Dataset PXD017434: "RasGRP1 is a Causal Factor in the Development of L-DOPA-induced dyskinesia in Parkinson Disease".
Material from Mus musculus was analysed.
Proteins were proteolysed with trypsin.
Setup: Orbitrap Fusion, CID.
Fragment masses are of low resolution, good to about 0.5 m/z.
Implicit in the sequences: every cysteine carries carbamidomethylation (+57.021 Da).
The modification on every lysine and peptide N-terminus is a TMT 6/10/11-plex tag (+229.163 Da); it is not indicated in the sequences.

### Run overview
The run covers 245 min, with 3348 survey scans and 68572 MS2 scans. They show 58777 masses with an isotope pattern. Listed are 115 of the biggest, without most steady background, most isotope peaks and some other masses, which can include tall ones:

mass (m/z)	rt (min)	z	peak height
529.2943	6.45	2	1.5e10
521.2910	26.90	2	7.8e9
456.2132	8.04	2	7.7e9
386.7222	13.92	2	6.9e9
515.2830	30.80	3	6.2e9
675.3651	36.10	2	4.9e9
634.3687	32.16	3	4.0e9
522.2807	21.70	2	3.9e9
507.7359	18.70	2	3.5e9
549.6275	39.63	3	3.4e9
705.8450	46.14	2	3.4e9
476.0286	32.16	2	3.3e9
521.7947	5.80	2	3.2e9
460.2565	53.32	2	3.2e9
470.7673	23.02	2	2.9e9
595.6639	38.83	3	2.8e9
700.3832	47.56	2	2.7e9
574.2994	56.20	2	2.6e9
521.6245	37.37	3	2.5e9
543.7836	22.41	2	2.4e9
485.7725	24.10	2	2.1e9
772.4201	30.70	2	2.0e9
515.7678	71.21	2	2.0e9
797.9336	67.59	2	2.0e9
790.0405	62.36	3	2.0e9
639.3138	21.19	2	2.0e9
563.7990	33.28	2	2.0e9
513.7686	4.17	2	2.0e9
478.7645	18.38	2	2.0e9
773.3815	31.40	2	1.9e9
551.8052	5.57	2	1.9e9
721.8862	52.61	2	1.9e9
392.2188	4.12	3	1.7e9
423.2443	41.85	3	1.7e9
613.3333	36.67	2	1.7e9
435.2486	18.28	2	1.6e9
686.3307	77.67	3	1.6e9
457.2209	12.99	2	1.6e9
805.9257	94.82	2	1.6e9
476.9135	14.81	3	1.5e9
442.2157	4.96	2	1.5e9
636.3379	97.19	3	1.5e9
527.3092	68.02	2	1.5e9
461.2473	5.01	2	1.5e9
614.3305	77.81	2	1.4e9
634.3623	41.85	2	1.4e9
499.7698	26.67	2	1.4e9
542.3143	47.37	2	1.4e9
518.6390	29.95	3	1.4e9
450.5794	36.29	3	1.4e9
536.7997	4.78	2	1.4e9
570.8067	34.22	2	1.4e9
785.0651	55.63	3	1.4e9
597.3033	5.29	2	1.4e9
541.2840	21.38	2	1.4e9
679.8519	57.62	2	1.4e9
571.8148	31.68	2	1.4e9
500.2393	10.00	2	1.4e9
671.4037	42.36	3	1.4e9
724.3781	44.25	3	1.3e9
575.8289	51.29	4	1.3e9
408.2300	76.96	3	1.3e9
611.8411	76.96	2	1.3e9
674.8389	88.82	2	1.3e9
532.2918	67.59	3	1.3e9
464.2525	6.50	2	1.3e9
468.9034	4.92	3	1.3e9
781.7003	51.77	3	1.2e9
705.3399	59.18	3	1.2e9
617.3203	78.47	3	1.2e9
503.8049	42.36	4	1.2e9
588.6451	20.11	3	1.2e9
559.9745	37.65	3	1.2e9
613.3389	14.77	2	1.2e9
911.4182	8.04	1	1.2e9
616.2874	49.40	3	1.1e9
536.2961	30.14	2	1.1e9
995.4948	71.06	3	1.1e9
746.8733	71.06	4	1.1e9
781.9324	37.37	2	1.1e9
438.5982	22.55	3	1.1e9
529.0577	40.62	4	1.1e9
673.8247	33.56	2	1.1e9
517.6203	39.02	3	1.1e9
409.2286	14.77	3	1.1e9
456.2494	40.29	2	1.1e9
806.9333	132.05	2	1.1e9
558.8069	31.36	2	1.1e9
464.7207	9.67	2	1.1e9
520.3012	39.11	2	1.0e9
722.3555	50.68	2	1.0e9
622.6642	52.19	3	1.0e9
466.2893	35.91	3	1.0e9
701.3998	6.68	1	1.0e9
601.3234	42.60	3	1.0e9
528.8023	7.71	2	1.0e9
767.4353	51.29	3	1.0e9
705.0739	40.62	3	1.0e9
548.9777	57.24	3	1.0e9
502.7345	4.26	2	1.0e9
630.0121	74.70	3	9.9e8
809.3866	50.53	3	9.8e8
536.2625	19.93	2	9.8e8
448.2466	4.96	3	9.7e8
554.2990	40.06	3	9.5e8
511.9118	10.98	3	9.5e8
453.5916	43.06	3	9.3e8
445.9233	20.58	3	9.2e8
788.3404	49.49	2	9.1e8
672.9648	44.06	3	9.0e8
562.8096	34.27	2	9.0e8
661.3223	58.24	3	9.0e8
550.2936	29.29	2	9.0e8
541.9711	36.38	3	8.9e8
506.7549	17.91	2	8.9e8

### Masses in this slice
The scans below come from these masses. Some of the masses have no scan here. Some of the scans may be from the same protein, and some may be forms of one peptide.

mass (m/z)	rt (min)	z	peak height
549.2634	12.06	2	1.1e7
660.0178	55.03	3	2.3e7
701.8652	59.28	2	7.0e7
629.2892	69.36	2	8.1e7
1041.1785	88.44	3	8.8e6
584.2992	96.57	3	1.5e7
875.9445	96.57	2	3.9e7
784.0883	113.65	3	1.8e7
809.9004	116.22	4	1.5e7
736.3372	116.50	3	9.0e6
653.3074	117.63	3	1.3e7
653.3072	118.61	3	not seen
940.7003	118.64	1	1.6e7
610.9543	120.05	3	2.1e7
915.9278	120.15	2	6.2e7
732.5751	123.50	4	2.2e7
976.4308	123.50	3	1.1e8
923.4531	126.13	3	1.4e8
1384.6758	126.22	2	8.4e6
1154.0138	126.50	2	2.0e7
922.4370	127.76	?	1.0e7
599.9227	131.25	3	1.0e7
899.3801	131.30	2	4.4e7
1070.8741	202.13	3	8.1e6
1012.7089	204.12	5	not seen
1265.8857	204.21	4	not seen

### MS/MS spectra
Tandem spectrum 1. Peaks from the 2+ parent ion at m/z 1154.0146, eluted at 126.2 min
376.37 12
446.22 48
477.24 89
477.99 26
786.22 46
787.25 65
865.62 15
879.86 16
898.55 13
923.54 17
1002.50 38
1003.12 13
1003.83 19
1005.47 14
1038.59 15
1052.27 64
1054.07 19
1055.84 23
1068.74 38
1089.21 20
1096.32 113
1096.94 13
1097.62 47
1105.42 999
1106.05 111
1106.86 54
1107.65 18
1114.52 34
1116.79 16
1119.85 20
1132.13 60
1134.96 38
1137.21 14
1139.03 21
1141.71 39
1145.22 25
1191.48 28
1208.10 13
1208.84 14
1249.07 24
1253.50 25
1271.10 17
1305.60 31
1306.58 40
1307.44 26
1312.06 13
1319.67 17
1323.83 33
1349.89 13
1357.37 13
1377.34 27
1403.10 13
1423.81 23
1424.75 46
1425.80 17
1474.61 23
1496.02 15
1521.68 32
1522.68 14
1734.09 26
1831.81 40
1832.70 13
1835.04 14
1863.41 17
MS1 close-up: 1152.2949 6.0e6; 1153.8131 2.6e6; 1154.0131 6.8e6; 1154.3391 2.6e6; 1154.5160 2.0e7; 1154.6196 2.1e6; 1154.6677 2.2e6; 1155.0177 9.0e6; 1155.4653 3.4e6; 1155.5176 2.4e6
Interpreted peaks: 477.24 [y2], 1002.50 [y6], 1521.68 [y10], 446.22 [b2], 1305.60 [b9], 1423.81 [y10-H3PO4], 1105.42 [parent-H3PO4 2+], 1145.22 [parent-H2O 2+], 1522.68 [y10 isotope]
Best candidate: SEPQDFQEDS[Phospho]WGDTK
Reliability: fairly high, 85%
Alternative assignments: something unlisted, very low, 15%

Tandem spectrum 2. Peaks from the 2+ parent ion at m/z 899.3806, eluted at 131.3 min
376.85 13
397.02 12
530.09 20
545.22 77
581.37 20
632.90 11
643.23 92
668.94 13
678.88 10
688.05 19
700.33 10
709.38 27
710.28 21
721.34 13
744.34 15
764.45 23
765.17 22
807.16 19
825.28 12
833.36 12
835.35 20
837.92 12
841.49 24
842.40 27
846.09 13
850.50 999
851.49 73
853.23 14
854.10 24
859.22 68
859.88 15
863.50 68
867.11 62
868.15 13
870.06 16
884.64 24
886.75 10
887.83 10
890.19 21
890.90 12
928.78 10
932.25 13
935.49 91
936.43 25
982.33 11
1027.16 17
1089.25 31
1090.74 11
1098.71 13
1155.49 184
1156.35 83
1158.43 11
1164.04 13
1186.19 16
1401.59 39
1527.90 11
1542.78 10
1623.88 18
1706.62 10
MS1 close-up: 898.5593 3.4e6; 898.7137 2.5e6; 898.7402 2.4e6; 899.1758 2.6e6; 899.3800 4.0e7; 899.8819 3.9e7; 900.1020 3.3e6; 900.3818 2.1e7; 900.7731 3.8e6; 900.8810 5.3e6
Interpreted peaks: 581.37 [y4], 709.38 [y5], 935.49 [y7], 1155.49 [y9], 1401.59 [y11], 643.23 [b3], 863.50 [b5], 545.22 [b3-H3PO4], 765.17 [b5-H3PO4], 850.50 [parent-H3PO4 2+], 936.43 [y7 isotope], 1156.35 [y9 isotope]
Best candidate: S[Phospho]MDGYPEQFCVR
Reliability: high, 99%

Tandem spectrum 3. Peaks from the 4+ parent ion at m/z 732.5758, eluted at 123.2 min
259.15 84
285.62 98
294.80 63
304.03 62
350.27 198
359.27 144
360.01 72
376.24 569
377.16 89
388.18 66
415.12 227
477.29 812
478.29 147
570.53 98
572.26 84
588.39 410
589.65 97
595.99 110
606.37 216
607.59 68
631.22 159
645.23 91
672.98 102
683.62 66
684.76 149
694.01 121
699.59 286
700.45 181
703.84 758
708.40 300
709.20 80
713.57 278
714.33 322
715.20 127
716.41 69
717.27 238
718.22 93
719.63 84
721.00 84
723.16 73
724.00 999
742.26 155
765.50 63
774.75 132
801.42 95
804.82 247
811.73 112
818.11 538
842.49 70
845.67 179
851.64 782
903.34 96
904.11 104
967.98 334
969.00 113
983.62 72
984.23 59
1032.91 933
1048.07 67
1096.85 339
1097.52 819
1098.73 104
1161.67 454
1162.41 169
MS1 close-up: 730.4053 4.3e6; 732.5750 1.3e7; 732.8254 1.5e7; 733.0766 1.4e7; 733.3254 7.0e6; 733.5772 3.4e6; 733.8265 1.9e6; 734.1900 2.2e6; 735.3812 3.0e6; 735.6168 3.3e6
Interpreted peaks: 376.24 [y1], 477.29 [y2], 606.37 [y3], 801.42 [b5], 714.33 [b10 2+], 903.34 [b13 2+], 967.98 [b14 2+], 1032.91 [b15 2+], 1096.85 [b16 2+], 1161.67 [b17 2+], 359.27 [y1-NH3], 983.62 [b15-H3PO4 2+], 1048.07 [b16-H3PO4 2+], 708.40 [parent-H3PO4 4+], 377.16 [y1 isotope], 478.29 [y2 isotope]
Best candidate: AELEEMEEVHPS[Phospho]DEEEEETK
Reliability: high, 99%

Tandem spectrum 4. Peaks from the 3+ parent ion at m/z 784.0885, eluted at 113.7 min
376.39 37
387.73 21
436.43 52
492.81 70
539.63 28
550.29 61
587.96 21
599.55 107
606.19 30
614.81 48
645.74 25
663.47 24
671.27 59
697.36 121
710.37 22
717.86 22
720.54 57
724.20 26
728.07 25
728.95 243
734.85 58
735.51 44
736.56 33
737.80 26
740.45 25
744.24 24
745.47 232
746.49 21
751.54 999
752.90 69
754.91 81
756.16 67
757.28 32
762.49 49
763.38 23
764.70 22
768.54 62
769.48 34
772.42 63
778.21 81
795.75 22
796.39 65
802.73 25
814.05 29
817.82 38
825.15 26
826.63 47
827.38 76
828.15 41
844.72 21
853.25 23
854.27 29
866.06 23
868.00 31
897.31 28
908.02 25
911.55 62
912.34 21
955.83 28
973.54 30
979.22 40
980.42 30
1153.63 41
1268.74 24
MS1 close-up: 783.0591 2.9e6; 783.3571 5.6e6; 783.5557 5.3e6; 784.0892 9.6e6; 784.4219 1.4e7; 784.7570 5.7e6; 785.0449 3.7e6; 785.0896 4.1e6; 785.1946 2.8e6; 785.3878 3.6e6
Interpreted peaks: 697.36 [y4], 796.39 [y5], 911.55 [y6], 1153.63 [y8], 1268.74 [y9], 599.55 [b6 2+], 720.54 [b8 2+], 436.43 [b4-H3PO4 2+], 492.81 [b5-H3PO4 2+], 550.29 [b6-H3PO4 2+], 614.81 [b7-H3PO4 2+], 671.27 [b8-H3PO4 2+], 728.95 [b9-H3PO4 2+], 751.54 [parent-H3PO4 3+]
Best candidate: KSQS[Phospho]IDEIDVGTYK
Reliability: medium, 70%
Alternative assignments: KS[Phospho]QSIDEIDVGTYK, very low, 30%
Localization is not certain.

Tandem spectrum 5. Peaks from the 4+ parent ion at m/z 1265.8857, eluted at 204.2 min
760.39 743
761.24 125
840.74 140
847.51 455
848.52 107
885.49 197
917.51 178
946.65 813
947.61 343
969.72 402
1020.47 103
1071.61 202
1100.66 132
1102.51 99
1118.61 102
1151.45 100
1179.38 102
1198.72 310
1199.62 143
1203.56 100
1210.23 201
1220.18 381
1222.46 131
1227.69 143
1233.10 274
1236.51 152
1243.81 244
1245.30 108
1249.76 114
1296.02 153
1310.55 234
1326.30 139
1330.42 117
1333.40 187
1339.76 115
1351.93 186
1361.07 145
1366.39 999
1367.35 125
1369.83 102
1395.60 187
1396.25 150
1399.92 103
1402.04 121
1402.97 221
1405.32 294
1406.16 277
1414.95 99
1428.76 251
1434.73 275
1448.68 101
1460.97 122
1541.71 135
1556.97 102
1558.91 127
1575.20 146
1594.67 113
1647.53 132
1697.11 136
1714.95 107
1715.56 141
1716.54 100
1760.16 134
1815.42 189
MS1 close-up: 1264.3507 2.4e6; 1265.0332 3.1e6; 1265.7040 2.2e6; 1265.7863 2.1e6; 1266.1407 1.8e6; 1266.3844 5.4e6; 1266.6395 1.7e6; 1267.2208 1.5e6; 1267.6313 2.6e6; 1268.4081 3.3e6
Interpreted peaks: 760.39 [y5], 847.51 [y6], 946.65 [y7], 885.49 [b6], 969.72 [b13 2+], 1071.61 [b15 2+], 1243.81 [b18 2+], 1361.07 [b20 2+], 1714.95 [b26 2+], 1227.69 [y10-H2O], 1351.93 [y23 2+ or b20-H2O 2+], 761.24 [y5 isotope], 848.52 [y6 isotope], 947.61 [y7 isotope]
Best candidate: TQEPAEPQKDELLGFTDQSFS[Phospho]PEDAESLSVLSVVSPDTAK via the M+1 peak
Reliability: low, 55%
Alternative assignments: TQEPAEPQKDELLGFTDQS[Phospho]FSPEDAESLSVLSVVSPDTAK via the M+1 peak, very low, 15%; TQEPAEPQKDELLGFTDQSFSPEDAES[Phospho]LSVLSVVSPDTAK via the M+1 peak, very low, 5%; TQEPAEPQKDELLGFTDQSFSPEDAESLS[Phospho]VLSVVSPDTAK via the M+1 peak, very low, 5%; something unlisted, very low, 20%
Localization is not certain.

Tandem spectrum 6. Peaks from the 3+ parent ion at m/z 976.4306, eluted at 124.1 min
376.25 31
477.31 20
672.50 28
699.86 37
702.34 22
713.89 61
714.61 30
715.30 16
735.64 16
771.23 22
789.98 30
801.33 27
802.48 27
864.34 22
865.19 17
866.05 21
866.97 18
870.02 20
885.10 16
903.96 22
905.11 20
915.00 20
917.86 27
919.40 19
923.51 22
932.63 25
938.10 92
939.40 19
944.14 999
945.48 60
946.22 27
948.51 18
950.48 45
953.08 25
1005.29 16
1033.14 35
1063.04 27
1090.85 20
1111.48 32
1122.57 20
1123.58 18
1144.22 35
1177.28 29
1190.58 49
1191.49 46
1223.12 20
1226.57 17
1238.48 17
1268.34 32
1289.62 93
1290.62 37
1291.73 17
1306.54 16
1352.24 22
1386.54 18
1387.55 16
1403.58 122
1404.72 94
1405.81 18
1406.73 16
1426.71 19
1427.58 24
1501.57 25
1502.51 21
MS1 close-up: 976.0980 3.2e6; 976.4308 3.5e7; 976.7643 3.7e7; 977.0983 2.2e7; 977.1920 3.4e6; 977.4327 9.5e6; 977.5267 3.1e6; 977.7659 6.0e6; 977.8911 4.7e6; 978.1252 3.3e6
The same neutral mass as scan 3, at another charge. The peaks in common include scan 3's b5, b10 2+ and y1.
Interpreted peaks: 376.25 [y1], 864.34 [y5], 1501.57 [y10], 672.50 [b4], 801.33 [b5], 932.63 [b6], 1190.58 [b8], 1289.62 [b9], 1426.71 [b10], 713.89 [b10 2+], 1403.58 [y10-H3PO4], 702.34 [y10-H3PO4 2+], 1144.22 [y17-H3PO4 2+], 1177.28 [b18-H3PO4 2+], 944.14 [parent-H3PO4 3+], 1191.49 [b8 isotope], 1290.62 [b9 isotope], 1502.51 [y10 isotope]
Best candidate: AELEEMEEVHPS[Phospho]DEEEEETK
Reliability: high, 99%

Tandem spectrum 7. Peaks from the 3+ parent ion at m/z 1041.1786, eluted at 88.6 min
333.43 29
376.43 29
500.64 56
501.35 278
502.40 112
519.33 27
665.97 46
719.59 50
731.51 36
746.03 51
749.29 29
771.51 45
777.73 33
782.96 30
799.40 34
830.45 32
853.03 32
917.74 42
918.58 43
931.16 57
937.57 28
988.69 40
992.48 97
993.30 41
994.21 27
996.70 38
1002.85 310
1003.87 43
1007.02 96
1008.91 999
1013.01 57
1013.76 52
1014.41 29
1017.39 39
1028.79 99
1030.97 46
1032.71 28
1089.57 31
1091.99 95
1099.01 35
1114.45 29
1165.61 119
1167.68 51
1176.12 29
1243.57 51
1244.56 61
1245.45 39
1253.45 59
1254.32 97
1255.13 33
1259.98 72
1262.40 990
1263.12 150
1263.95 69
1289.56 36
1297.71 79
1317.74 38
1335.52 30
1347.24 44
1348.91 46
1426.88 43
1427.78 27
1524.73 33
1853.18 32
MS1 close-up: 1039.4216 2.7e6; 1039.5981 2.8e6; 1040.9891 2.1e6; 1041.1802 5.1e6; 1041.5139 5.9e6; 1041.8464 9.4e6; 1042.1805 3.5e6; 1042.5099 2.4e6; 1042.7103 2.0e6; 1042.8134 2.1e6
Interpreted peaks: 376.43 [y1], 830.45 [y5], 1426.88 [y10], 1262.40 [y22 2+], 1244.56 [b22 2+], 501.35 [b3-H3PO4], 1297.71 [b11-H2O], 799.40 [b15-H3PO4 2+], 1259.98 [b23-H3PO4 2+], 1008.91 [parent-H3PO4 3+], 502.40 [b3-H3PO4 isotope], 1427.78 [y10 isotope]
Best candidate: MAS[Phospho]PPPSGPPSAAHTPFHQSPVEEK
Reliability: low, 45%
Alternative assignments: MASPPPSGPPSAAHT[Phospho]PFHQSPVEEK, very low, 30%; MASPPPS[Phospho]GPPSAAHTPFHQSPVEEK, very low, 10%; MASPPPSGPPS[Phospho]AAHTPFHQSPVEEK, very low, 5%
Localization is not certain.

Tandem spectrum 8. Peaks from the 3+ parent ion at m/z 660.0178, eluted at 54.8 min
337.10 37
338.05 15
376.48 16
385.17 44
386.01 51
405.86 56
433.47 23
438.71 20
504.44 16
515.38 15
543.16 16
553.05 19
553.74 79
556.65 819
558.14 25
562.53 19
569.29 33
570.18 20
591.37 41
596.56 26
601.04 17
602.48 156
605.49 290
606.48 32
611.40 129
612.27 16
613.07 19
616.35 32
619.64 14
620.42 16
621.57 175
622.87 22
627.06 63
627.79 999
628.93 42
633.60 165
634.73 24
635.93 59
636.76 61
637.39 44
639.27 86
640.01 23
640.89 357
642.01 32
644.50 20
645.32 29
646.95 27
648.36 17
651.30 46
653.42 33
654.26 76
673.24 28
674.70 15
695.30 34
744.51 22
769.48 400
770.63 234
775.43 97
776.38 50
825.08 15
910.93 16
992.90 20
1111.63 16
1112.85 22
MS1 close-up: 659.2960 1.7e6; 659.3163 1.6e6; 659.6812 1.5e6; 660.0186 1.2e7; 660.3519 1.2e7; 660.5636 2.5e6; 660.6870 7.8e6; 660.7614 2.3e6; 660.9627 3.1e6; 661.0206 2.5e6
Interpreted peaks: 769.48 [y5], 602.48 [y8 2+], 775.43 [b5], 605.49 [b8 2+], 1111.63 [b8-H3PO4], 556.65 [b8-H3PO4 2+], 653.42 [b10-H3PO4 2+], 627.79 [parent-H3PO4 3+], 770.63 [y5 isotope], 776.38 [b5 isotope]
Best candidate: ELSSEPRT[Phospho]PPAQK
Reliability: medium, 70%
Alternative assignments: ELS[Phospho]SEPRTPPAQK, very low, 10%; something unlisted, very low, 20%
Localization is not certain.

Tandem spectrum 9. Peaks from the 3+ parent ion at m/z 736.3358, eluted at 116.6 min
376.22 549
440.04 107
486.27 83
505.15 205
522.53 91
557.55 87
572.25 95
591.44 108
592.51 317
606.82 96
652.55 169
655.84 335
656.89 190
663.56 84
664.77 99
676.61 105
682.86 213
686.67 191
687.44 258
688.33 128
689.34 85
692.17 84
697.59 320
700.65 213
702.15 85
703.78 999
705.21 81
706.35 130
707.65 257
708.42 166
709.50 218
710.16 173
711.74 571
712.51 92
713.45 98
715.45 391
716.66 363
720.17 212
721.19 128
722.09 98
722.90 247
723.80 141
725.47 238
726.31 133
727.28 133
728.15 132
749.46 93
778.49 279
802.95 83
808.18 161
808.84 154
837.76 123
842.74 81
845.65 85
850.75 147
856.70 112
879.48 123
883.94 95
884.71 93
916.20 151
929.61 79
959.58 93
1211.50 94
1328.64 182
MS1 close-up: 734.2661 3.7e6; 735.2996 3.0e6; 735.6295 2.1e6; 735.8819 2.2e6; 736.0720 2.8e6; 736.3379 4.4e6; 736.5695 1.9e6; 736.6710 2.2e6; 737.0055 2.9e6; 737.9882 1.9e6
Interpreted peaks: 376.22 [y1], 592.51 [y3], 778.49 [y5], 879.48 [y6], 591.44 [b3], 1328.64 [b9], 715.45 [b10 2+], 802.95 [b13-H3PO4 2+], 664.77 [b9 2+ or y10 2+], 703.78 [parent-H3PO4 3+]
Best candidate: S[Phospho]PPCEDFSVTGESEK
Reliability: fairly high, 90%
Alternative assignments: SPPCEDFS[Phospho]VTGESEK, very low, 5%
Localization is not certain.

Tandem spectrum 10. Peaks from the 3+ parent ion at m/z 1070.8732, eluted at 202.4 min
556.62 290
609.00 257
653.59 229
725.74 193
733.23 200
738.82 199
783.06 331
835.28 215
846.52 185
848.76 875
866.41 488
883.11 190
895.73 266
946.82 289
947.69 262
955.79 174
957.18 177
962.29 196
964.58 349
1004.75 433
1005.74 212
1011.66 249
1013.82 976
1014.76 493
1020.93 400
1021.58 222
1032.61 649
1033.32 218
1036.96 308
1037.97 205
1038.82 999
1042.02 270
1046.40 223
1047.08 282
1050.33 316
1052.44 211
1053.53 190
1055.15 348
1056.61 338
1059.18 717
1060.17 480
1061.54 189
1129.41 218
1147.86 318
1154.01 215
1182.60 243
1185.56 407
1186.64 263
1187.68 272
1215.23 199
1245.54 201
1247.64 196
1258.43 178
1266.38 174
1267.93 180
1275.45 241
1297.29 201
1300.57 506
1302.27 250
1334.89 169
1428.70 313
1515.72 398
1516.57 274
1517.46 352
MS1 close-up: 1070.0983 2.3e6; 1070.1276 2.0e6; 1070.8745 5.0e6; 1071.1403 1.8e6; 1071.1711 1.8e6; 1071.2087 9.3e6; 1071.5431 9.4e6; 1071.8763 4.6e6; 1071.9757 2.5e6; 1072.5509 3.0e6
Interpreted peaks: 846.52 [y8], 1185.56 [y11], 1300.57 [y12], 1428.70 [y13], 1515.72 [y14], 866.41 [b5], 848.76 [b14 2+], 955.79 [b16 2+], 1013.82 [b17 2+], 883.11 [b15-H2O 2+], 964.58 [b17-H3PO4 2+], 1020.93 [b18-H3PO4 2+], 733.23 [y7 or b4-H2O], 1186.64 [y11 isotope], 1516.57 [y14 isotope]
Best candidate: TRS[Phospho]PDVISSASTALSQDIPEIASEALSR
Reliability: very low, 30%
Alternative assignments: TRSPDVISSAST[Phospho]ALSQDIPEIASEALSR, very low, 20%; TRSPDVISSAS[Phospho]TALSQDIPEIASEALSR, very low, 20%; TRSPDVISS[Phospho]ASTALSQDIPEIASEALSR, very low, 10%; something unlisted, very low, 20%
Localization is not certain.

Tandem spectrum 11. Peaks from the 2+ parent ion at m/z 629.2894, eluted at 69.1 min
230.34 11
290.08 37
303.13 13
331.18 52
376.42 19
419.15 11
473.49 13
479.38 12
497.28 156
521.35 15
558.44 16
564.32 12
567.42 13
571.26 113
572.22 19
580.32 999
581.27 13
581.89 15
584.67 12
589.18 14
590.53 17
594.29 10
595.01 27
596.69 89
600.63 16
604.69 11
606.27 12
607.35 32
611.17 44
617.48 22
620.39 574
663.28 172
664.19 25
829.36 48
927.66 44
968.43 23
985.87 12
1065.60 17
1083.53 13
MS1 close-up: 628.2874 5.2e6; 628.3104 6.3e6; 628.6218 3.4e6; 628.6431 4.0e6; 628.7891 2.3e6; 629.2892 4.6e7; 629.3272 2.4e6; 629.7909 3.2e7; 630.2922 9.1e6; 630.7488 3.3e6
Interpreted peaks: 290.08 [y2], 419.15 [y3], 663.28 [y5], 331.18 [b1], 968.43 [b6], 829.36 [y7-H3PO4], 497.28 [b3-H3PO4], 594.29 [b4-H3PO4], 580.32 [parent-H3PO4 2+], 620.39 [parent-H2O 2+], 664.19 [y5 isotope]
Best candidate: TPS[Phospho]PFEDR
Reliability: high, 99%

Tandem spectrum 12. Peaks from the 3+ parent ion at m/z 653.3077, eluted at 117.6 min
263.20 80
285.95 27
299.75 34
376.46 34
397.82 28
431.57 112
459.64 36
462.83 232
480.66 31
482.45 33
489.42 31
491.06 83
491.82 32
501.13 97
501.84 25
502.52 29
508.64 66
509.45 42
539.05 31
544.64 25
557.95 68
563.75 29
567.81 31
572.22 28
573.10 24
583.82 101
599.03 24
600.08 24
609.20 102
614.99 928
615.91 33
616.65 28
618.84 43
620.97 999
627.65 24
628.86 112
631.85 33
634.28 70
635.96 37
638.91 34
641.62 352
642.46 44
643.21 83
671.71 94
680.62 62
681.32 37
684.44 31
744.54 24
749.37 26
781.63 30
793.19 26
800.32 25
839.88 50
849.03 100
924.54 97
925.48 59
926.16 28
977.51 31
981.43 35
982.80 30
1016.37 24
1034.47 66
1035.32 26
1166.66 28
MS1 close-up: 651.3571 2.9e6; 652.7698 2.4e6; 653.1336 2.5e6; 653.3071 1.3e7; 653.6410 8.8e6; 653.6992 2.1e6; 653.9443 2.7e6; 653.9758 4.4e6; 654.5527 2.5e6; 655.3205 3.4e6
Interpreted peaks: 263.20 [y2], 572.22 [y5], 643.21 [y6], 924.54 [y9], 462.83 [y9 2+], 981.43 [y10], 491.06 [y10 2+], 631.85 [y13 2+], 977.51 [b7], 1034.47 [b8], 614.99 [b10 2+], 671.71 [y14-H2O 2+], 609.20 [b11-H3PO4 2+], 501.13 [y4 or b3-H3PO4], 620.97 [parent-H3PO4 3+], 925.48 [y9 isotope], 1035.32 [b8 isotope]
Best candidate: MAS[Phospho]PPPSGPPSAAHTPF
Reliability: medium, 80%
Alternative assignments: MASPPPS[Phospho]GPPSAAHTPF, very low, 20%
Localization is not certain.

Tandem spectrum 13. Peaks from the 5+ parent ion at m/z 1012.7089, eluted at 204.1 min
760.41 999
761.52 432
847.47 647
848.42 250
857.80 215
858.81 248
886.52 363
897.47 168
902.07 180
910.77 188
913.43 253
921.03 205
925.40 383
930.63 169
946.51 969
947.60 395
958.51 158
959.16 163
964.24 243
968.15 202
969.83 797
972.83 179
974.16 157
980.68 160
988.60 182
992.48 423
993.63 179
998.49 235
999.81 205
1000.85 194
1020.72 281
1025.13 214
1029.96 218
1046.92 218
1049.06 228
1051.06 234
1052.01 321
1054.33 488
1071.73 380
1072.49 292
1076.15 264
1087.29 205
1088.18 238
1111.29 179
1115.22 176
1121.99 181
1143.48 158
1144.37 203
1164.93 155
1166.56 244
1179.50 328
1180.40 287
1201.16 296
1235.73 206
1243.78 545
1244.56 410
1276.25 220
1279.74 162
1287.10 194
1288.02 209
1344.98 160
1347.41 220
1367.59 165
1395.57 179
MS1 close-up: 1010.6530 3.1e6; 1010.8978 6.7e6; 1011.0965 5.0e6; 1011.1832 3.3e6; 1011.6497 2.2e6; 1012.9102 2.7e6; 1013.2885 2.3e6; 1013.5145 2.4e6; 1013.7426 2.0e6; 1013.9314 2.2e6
Interpreted peaks: 760.41 [y5], 847.47 [y6], 946.51 [y7], 969.83 [b13 2+], 1071.73 [b15 2+], 1179.50 [b17 2+], 1243.78 [b18 2+], 761.52 [y5 isotope], 848.42 [y6 isotope], 947.60 [y7 isotope]
Best candidate: TQEPAEPQKDELLGFTDQSFS[Phospho]PEDAESLSVLSVVSPDTAK
Reliability: low, 45%
Alternative assignments: TQEPAEPQKDELLGFTDQSFSPEDAESLS[Phospho]VLSVVSPDTAK, very low, 15%; TQEPAEPQKDELLGFTDQSFSPEDAES[Phospho]LSVLSVVSPDTAK, very low, 10%; TQEPAEPQKDELLGFTDQSFSPEDAESLSVLS[Phospho]VVSPDTAK, very low, 10%; something unlisted, very low, 20%
Localization is not certain.

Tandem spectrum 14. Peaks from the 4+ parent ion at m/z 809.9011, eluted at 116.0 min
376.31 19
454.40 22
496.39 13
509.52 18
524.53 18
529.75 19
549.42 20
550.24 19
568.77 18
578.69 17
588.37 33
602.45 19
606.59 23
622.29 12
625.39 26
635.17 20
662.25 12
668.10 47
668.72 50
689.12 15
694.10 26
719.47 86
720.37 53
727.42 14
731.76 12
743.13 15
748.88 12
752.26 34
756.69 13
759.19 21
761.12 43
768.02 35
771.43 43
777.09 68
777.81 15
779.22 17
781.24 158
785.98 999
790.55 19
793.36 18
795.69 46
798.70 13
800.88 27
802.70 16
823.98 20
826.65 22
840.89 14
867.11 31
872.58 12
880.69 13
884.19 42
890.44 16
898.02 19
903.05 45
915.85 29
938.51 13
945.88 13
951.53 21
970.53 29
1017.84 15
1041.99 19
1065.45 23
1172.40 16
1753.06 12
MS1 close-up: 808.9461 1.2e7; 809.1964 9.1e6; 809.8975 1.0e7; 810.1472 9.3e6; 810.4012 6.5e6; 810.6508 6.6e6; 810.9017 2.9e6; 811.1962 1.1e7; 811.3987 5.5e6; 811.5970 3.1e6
Interpreted peaks: 951.53 [y15 2+], 606.59 [b3], 719.47 [b4], 625.39 [y9-H3PO4 2+], 694.10 [y10-H3PO4 2+], 549.42 [y13-H3PO4 3+], 867.11 [y14-H3PO4 2+], 1065.45 [b18-H3PO4 2+], 720.37 [b4 isotope]
Best candidate: VYNIPLENYASGSDHLGS[Phospho]HERPDK
Reliability: fairly high, 95%

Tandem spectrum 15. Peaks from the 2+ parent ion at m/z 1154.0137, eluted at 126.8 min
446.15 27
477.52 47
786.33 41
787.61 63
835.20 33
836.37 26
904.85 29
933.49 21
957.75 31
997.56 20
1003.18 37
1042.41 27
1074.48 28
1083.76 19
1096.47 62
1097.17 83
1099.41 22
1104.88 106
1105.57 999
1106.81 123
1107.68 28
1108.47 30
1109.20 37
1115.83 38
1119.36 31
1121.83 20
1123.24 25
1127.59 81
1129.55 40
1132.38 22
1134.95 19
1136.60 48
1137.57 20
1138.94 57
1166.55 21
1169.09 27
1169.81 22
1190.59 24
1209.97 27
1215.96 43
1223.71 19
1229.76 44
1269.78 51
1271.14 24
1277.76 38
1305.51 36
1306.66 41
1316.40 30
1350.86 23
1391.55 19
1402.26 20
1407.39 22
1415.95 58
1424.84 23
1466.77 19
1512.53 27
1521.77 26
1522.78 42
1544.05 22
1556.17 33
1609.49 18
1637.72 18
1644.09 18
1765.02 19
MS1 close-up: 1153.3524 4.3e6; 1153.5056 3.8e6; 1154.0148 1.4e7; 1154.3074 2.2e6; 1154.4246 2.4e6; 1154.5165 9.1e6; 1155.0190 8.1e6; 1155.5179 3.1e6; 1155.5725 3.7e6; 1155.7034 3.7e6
Same precursor as scan 1. Recurring here: that scan's b2, b9 and y10.
Interpreted peaks: 835.20 [y5], 1521.77 [y10], 446.15 [b2], 786.33 [b5], 933.49 [b6], 1190.59 [b8], 1305.51 [b9], 1099.41 [y7-H2O], 1104.88 [parent-H3PO4 2+]
Best candidate: SEPQDFQEDS[Phospho]WGDTK
Reliability: fairly high, 90%

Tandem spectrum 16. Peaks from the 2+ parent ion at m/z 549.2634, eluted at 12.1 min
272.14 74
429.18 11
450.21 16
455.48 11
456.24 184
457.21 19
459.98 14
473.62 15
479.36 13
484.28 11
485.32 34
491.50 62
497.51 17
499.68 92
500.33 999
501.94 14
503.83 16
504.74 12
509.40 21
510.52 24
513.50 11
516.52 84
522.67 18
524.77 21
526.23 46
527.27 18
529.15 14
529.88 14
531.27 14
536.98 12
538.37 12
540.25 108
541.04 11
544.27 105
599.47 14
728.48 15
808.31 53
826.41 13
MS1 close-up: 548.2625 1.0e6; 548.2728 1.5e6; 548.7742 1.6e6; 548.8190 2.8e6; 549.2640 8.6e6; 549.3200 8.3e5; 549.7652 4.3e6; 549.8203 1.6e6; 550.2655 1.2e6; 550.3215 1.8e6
Interpreted peaks: 272.14 [y2], 456.24 [y4], 544.27 [b4-H3PO4], 808.31 [b6-H2O], 500.33 [parent-H3PO4 2+], 540.25 [parent-H2O 2+]
Best candidate: SASS[Phospho]PSPR
Reliability: very low, 20%
Alternative assignments: S[Phospho]ASSPSPR, very low, 15%; SAS[Phospho]SPSPR, very low, 5%; something unlisted, low, 60%
Localization is not certain.

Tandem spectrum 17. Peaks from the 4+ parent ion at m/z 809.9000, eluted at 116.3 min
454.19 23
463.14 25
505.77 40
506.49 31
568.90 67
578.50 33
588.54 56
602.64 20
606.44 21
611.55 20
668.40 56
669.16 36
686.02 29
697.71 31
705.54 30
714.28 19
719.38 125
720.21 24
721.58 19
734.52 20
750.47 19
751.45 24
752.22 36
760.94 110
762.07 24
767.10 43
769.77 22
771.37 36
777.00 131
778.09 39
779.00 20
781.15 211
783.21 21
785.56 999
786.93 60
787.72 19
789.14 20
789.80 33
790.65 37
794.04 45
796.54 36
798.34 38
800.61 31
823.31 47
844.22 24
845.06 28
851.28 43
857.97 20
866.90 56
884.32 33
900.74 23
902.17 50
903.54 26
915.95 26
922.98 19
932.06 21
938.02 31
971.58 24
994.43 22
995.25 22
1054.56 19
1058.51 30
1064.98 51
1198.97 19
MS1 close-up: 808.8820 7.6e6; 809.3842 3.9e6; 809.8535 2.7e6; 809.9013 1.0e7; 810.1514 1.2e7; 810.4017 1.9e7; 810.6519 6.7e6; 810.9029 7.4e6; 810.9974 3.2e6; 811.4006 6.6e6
Interpreted peaks: 606.44 [b3], 719.38 [b4], 1058.51 [b7], 1064.98 [b18-H3PO4 2+], 785.56 [parent-H3PO4 4+], 720.21 [b4 isotope]
Best candidate: VYNIPLENYASGSDHLGS[Phospho]HERPDK
Reliability: fairly high, 90%
Alternative assignments: VYNIPLENYASGS[Phospho]DHLGSHERPDK, very low, 5%
Localization is not certain.

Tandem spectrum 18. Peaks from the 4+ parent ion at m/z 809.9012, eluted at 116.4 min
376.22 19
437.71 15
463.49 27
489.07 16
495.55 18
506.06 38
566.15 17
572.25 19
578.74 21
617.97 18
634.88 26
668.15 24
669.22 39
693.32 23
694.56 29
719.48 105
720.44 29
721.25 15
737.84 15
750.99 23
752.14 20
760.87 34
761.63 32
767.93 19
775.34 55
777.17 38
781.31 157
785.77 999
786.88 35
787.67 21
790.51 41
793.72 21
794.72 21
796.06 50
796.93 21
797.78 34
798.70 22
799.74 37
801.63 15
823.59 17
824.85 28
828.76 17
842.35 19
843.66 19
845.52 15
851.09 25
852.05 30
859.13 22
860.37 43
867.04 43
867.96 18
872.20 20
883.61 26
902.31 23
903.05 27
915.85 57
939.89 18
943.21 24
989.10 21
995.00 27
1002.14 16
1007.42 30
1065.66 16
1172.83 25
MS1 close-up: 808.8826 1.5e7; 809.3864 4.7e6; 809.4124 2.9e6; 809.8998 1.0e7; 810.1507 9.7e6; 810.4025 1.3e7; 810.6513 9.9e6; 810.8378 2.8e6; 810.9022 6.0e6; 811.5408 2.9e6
Interpreted peaks: 719.48 [b4], 1172.83 [b8], 867.04 [y14-H3PO4 2+], 785.77 [parent-H3PO4 4+], 720.44 [b4 isotope]
Best candidate: VYNIPLENYASGSDHLGS[Phospho]HERPDK
Reliability: low, 60%
Alternative assignments: VYNIPLENYASGS[Phospho]DHLGSHERPDK, very low, 35%
Localization is not certain.

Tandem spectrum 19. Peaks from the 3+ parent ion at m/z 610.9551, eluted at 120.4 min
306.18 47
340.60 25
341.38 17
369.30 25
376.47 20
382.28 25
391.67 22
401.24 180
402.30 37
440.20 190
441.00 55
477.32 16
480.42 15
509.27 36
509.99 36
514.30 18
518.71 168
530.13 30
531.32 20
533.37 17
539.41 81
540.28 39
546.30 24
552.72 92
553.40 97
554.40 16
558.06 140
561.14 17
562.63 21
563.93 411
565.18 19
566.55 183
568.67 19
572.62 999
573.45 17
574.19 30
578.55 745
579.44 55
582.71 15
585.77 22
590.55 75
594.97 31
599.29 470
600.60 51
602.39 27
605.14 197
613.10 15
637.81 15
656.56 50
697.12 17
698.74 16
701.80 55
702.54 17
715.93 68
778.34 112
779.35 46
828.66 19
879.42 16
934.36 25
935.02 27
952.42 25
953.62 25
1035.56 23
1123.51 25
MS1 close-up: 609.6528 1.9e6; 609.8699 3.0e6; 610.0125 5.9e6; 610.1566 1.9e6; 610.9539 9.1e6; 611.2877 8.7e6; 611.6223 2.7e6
Interpreted peaks: 401.24 [y3], 306.18 [y5 2+], 778.34 [y6], 879.42 [y7], 440.20 [y7 2+], 539.41 [y9 2+], 952.42 [b6], 340.60 [y6-H3PO4 2+], 1035.56 [b7-H2O], 518.71 [b7-H2O 2+ or b7-NH3 2+], 578.55 [parent-H3PO4 3+], 605.14 [parent-H2O 3+], 402.30 [y3 isotope], 779.35 [y6 isotope]
Best candidate: LETT[Phospho]PTTS[Phospho]PLPER
Reliability: fairly high, 85%
Alternative assignments: LETTPT[Phospho]TS[Phospho]PLPER, very low, 5%
Localization is not certain.

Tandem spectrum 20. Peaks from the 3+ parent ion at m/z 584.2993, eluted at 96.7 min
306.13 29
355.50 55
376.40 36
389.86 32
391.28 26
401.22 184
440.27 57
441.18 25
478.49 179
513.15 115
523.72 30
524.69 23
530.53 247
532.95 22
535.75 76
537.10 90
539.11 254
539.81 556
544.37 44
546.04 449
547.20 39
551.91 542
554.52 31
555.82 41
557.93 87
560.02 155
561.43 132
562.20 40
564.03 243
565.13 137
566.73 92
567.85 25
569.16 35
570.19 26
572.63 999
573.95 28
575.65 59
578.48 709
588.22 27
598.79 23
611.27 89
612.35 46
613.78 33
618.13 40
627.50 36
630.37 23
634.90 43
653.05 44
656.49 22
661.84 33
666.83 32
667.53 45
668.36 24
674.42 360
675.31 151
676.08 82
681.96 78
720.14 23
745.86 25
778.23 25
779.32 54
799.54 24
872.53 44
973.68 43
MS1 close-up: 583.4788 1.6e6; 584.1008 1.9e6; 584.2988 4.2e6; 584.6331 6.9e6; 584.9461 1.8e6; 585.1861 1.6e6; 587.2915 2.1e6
Relative to scan 19, this peptide measures about 79.97 Da lighter. Shared peaks include that scan's y3, y6, y7 2+ and y9 2+. Moved by the same mass: scan 19's b6 to 872.53.
Interpreted peaks: 401.22 [y3], 611.27 [y5], 778.23 [y6], 389.86 [y6 2+], 440.27 [y7 2+], 539.11 [y9 2+], 674.42 [b4], 872.53 [b6], 973.68 [b7], 391.28 [y7-H3PO4 2+], 530.53 [y9-H2O 2+], 478.49 [b7-H2O 2+], 551.91 [parent-H3PO4 3+], 578.48 [parent-H2O 3+], 612.35 [y5 isotope], 675.31 [b4 isotope]
Best candidate: LETTPTTS[Phospho]PLPER
Reliability: fairly high, 90%

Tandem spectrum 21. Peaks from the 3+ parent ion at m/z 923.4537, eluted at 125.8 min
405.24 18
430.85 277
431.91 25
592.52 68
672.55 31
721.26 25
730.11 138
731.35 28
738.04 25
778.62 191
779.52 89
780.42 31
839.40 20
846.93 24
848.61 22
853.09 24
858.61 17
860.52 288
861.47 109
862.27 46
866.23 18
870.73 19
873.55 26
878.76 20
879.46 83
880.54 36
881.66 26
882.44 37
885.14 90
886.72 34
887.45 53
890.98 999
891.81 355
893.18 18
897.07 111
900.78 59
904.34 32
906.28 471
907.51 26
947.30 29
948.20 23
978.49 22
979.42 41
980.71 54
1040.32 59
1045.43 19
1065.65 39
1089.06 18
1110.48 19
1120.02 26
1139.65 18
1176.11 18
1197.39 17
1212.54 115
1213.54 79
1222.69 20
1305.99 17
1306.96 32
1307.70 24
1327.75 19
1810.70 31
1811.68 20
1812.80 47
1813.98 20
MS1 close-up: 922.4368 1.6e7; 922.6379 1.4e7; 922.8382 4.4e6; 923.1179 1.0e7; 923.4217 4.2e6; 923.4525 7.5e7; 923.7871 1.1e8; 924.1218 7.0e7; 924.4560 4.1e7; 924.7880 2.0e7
Compared with scan 9, the neutral mass is about 561.35 Da heavier. Recurring here: that scan's y3, y5 and y6.
Interpreted peaks: 592.52 [y3], 778.62 [y5], 879.46 [y6], 978.49 [y7], 1065.65 [y8], 1212.54 [y9], 1327.75 [y10], 906.28 [y14 2+], 848.61 [y13-H2O 2+], 860.52 [b4-H3PO4], 430.85 [b4-H3PO4 2+], 672.55 [b8-H3PO4 2+], 730.11 [b9-H3PO4 2+], 846.93 [b11-H3PO4 2+], 947.30 [b13-H3PO4 2+], 1040.32 [b15-H3PO4 2+], 890.98 [parent-H3PO4 3+], 779.52 [y5 isotope], 861.47 [b4-H3PO4 isotope], 880.54 [y6 isotope], 1213.54 [y9 isotope]
Best candidate: GFKS[Phospho]PPCEDFSVTGESEK
Reliability: high, 99%

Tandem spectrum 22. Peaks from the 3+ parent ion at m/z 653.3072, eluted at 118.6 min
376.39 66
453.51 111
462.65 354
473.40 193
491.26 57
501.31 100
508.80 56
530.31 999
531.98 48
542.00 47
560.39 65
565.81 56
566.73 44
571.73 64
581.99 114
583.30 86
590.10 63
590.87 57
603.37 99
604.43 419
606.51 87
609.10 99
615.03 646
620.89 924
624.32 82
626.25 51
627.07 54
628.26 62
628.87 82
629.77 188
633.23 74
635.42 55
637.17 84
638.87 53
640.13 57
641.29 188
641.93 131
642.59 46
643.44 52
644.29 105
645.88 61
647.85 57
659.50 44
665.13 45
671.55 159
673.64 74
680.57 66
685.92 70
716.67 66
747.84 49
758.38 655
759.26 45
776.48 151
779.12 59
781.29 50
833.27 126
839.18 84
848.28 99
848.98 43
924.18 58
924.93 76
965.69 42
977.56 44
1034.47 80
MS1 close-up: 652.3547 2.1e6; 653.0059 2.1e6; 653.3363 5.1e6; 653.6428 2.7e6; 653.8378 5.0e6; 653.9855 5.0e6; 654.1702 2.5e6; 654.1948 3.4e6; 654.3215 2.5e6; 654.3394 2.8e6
Interpreted peaks: no ion series assigned
Best candidate: not identified

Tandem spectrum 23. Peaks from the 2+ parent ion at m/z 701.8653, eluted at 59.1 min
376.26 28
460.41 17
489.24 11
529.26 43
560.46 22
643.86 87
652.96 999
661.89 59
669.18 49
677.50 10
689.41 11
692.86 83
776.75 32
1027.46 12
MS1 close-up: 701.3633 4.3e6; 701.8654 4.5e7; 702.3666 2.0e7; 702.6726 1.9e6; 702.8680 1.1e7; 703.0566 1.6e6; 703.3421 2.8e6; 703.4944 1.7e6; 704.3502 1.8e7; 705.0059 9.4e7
Interpreted peaks: 376.26 [y1], 560.46 [y3], 1027.46 [b7], 529.26 [b3-H3PO4], 652.96 [parent-H3PO4 2+], 692.86 [parent-H2O 2+]
Best candidate: TES[Phospho]SEALK
Reliability: fairly high, 85%
Alternative assignments: TESS[Phospho]EALK, very low, 5%; T[Phospho]ESSEALK, very low, 5%
Localization is not certain.

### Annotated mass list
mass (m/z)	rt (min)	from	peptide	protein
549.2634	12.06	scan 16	SASS[Phospho]PSPR (only a guess)	Trip12, if the peptide is right
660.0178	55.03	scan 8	ELSSEPRT[Phospho]PPAQK (uncertain)	Map1a, if the peptide is right
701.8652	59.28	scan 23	TES[Phospho]SEALK (site uncertain)	Map1a
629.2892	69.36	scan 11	TPS[Phospho]PFEDR	Lrrc7
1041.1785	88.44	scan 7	MAS[Phospho]PPPSGPPSAAHTPFHQSPVEEK (site uncertain)	Map1a
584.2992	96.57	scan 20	LETTPTTS[Phospho]PLPER	Lrrc7
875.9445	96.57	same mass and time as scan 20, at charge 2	LETTPTTS[Phospho]PLPER	Lrrc7
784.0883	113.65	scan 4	KSQS[Phospho]IDEIDVGTYK (site uncertain)	Lrrc7
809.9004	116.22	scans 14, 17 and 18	VYNIPLENYASGSDHLGS[Phospho]HERPDK	Lrrc7
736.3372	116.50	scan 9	S[Phospho]PPCEDFSVTGESEK (site uncertain)	Map1a
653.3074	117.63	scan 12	MAS[Phospho]PPPSGPPSAAHTPF (site uncertain)	Map1a
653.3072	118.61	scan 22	unassigned	-
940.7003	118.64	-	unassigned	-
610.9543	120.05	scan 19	LETT[Phospho]PTTS[Phospho]PLPER (site uncertain)	Lrrc7
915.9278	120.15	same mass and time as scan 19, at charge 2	LETT[Phospho]PTTS[Phospho]PLPER (site uncertain)	Lrrc7
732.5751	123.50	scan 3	AELEEMEEVHPS[Phospho]DEEEEETK	Map1a
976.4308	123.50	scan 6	AELEEMEEVHPS[Phospho]DEEEEETK	Map1a
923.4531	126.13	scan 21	GFKS[Phospho]PPCEDFSVTGESEK	Map1a
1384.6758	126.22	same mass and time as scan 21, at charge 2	GFKS[Phospho]PPCEDFSVTGESEK	Map1a
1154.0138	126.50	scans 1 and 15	SEPQDFQEDS[Phospho]WGDTK	Map1a
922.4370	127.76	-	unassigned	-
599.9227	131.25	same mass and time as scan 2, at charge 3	S[Phospho]MDGYPEQFCVR	Lrrc7
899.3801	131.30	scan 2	S[Phospho]MDGYPEQFCVR	Lrrc7
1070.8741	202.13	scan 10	TRS[Phospho]PDVISSASTALSQDIPEIASEALSR (only a guess)	Edc4, if the peptide is right
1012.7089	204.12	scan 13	TQEPAEPQKDELLGFTDQSFS[Phospho]PEDAESLSVLSVVSPDTAK (only a guess)	Map1a, if the peptide is right
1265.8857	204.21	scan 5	TQEPAEPQKDELLGFTDQSFS[Phospho]PEDAESLSVLSVVSPDTAK via the M+1 peak (uncertain)	Map1a, if the peptide is right

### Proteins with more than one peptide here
- Scans 1, 3, 6, 7, 9, 12, 15, 21 and 23: 7 peptides of Microtubule-associated protein 1A (Map1a, Q9QYR6). These scans cover residues 382-389, 656-675, 905-922 and 989-1028 of its 2776 residues. Scans 5, 8 and 13 may belong here too.
- Scans 2, 4, 11, 14, 17, 18, 19 and 20: 5 peptides of Leucine-rich repeat-containing protein 7 (Lrrc7, Q80TE7). These scans cover residues 848-855, 862-874, 946-983 and 1392-1403 of its 1490 residues.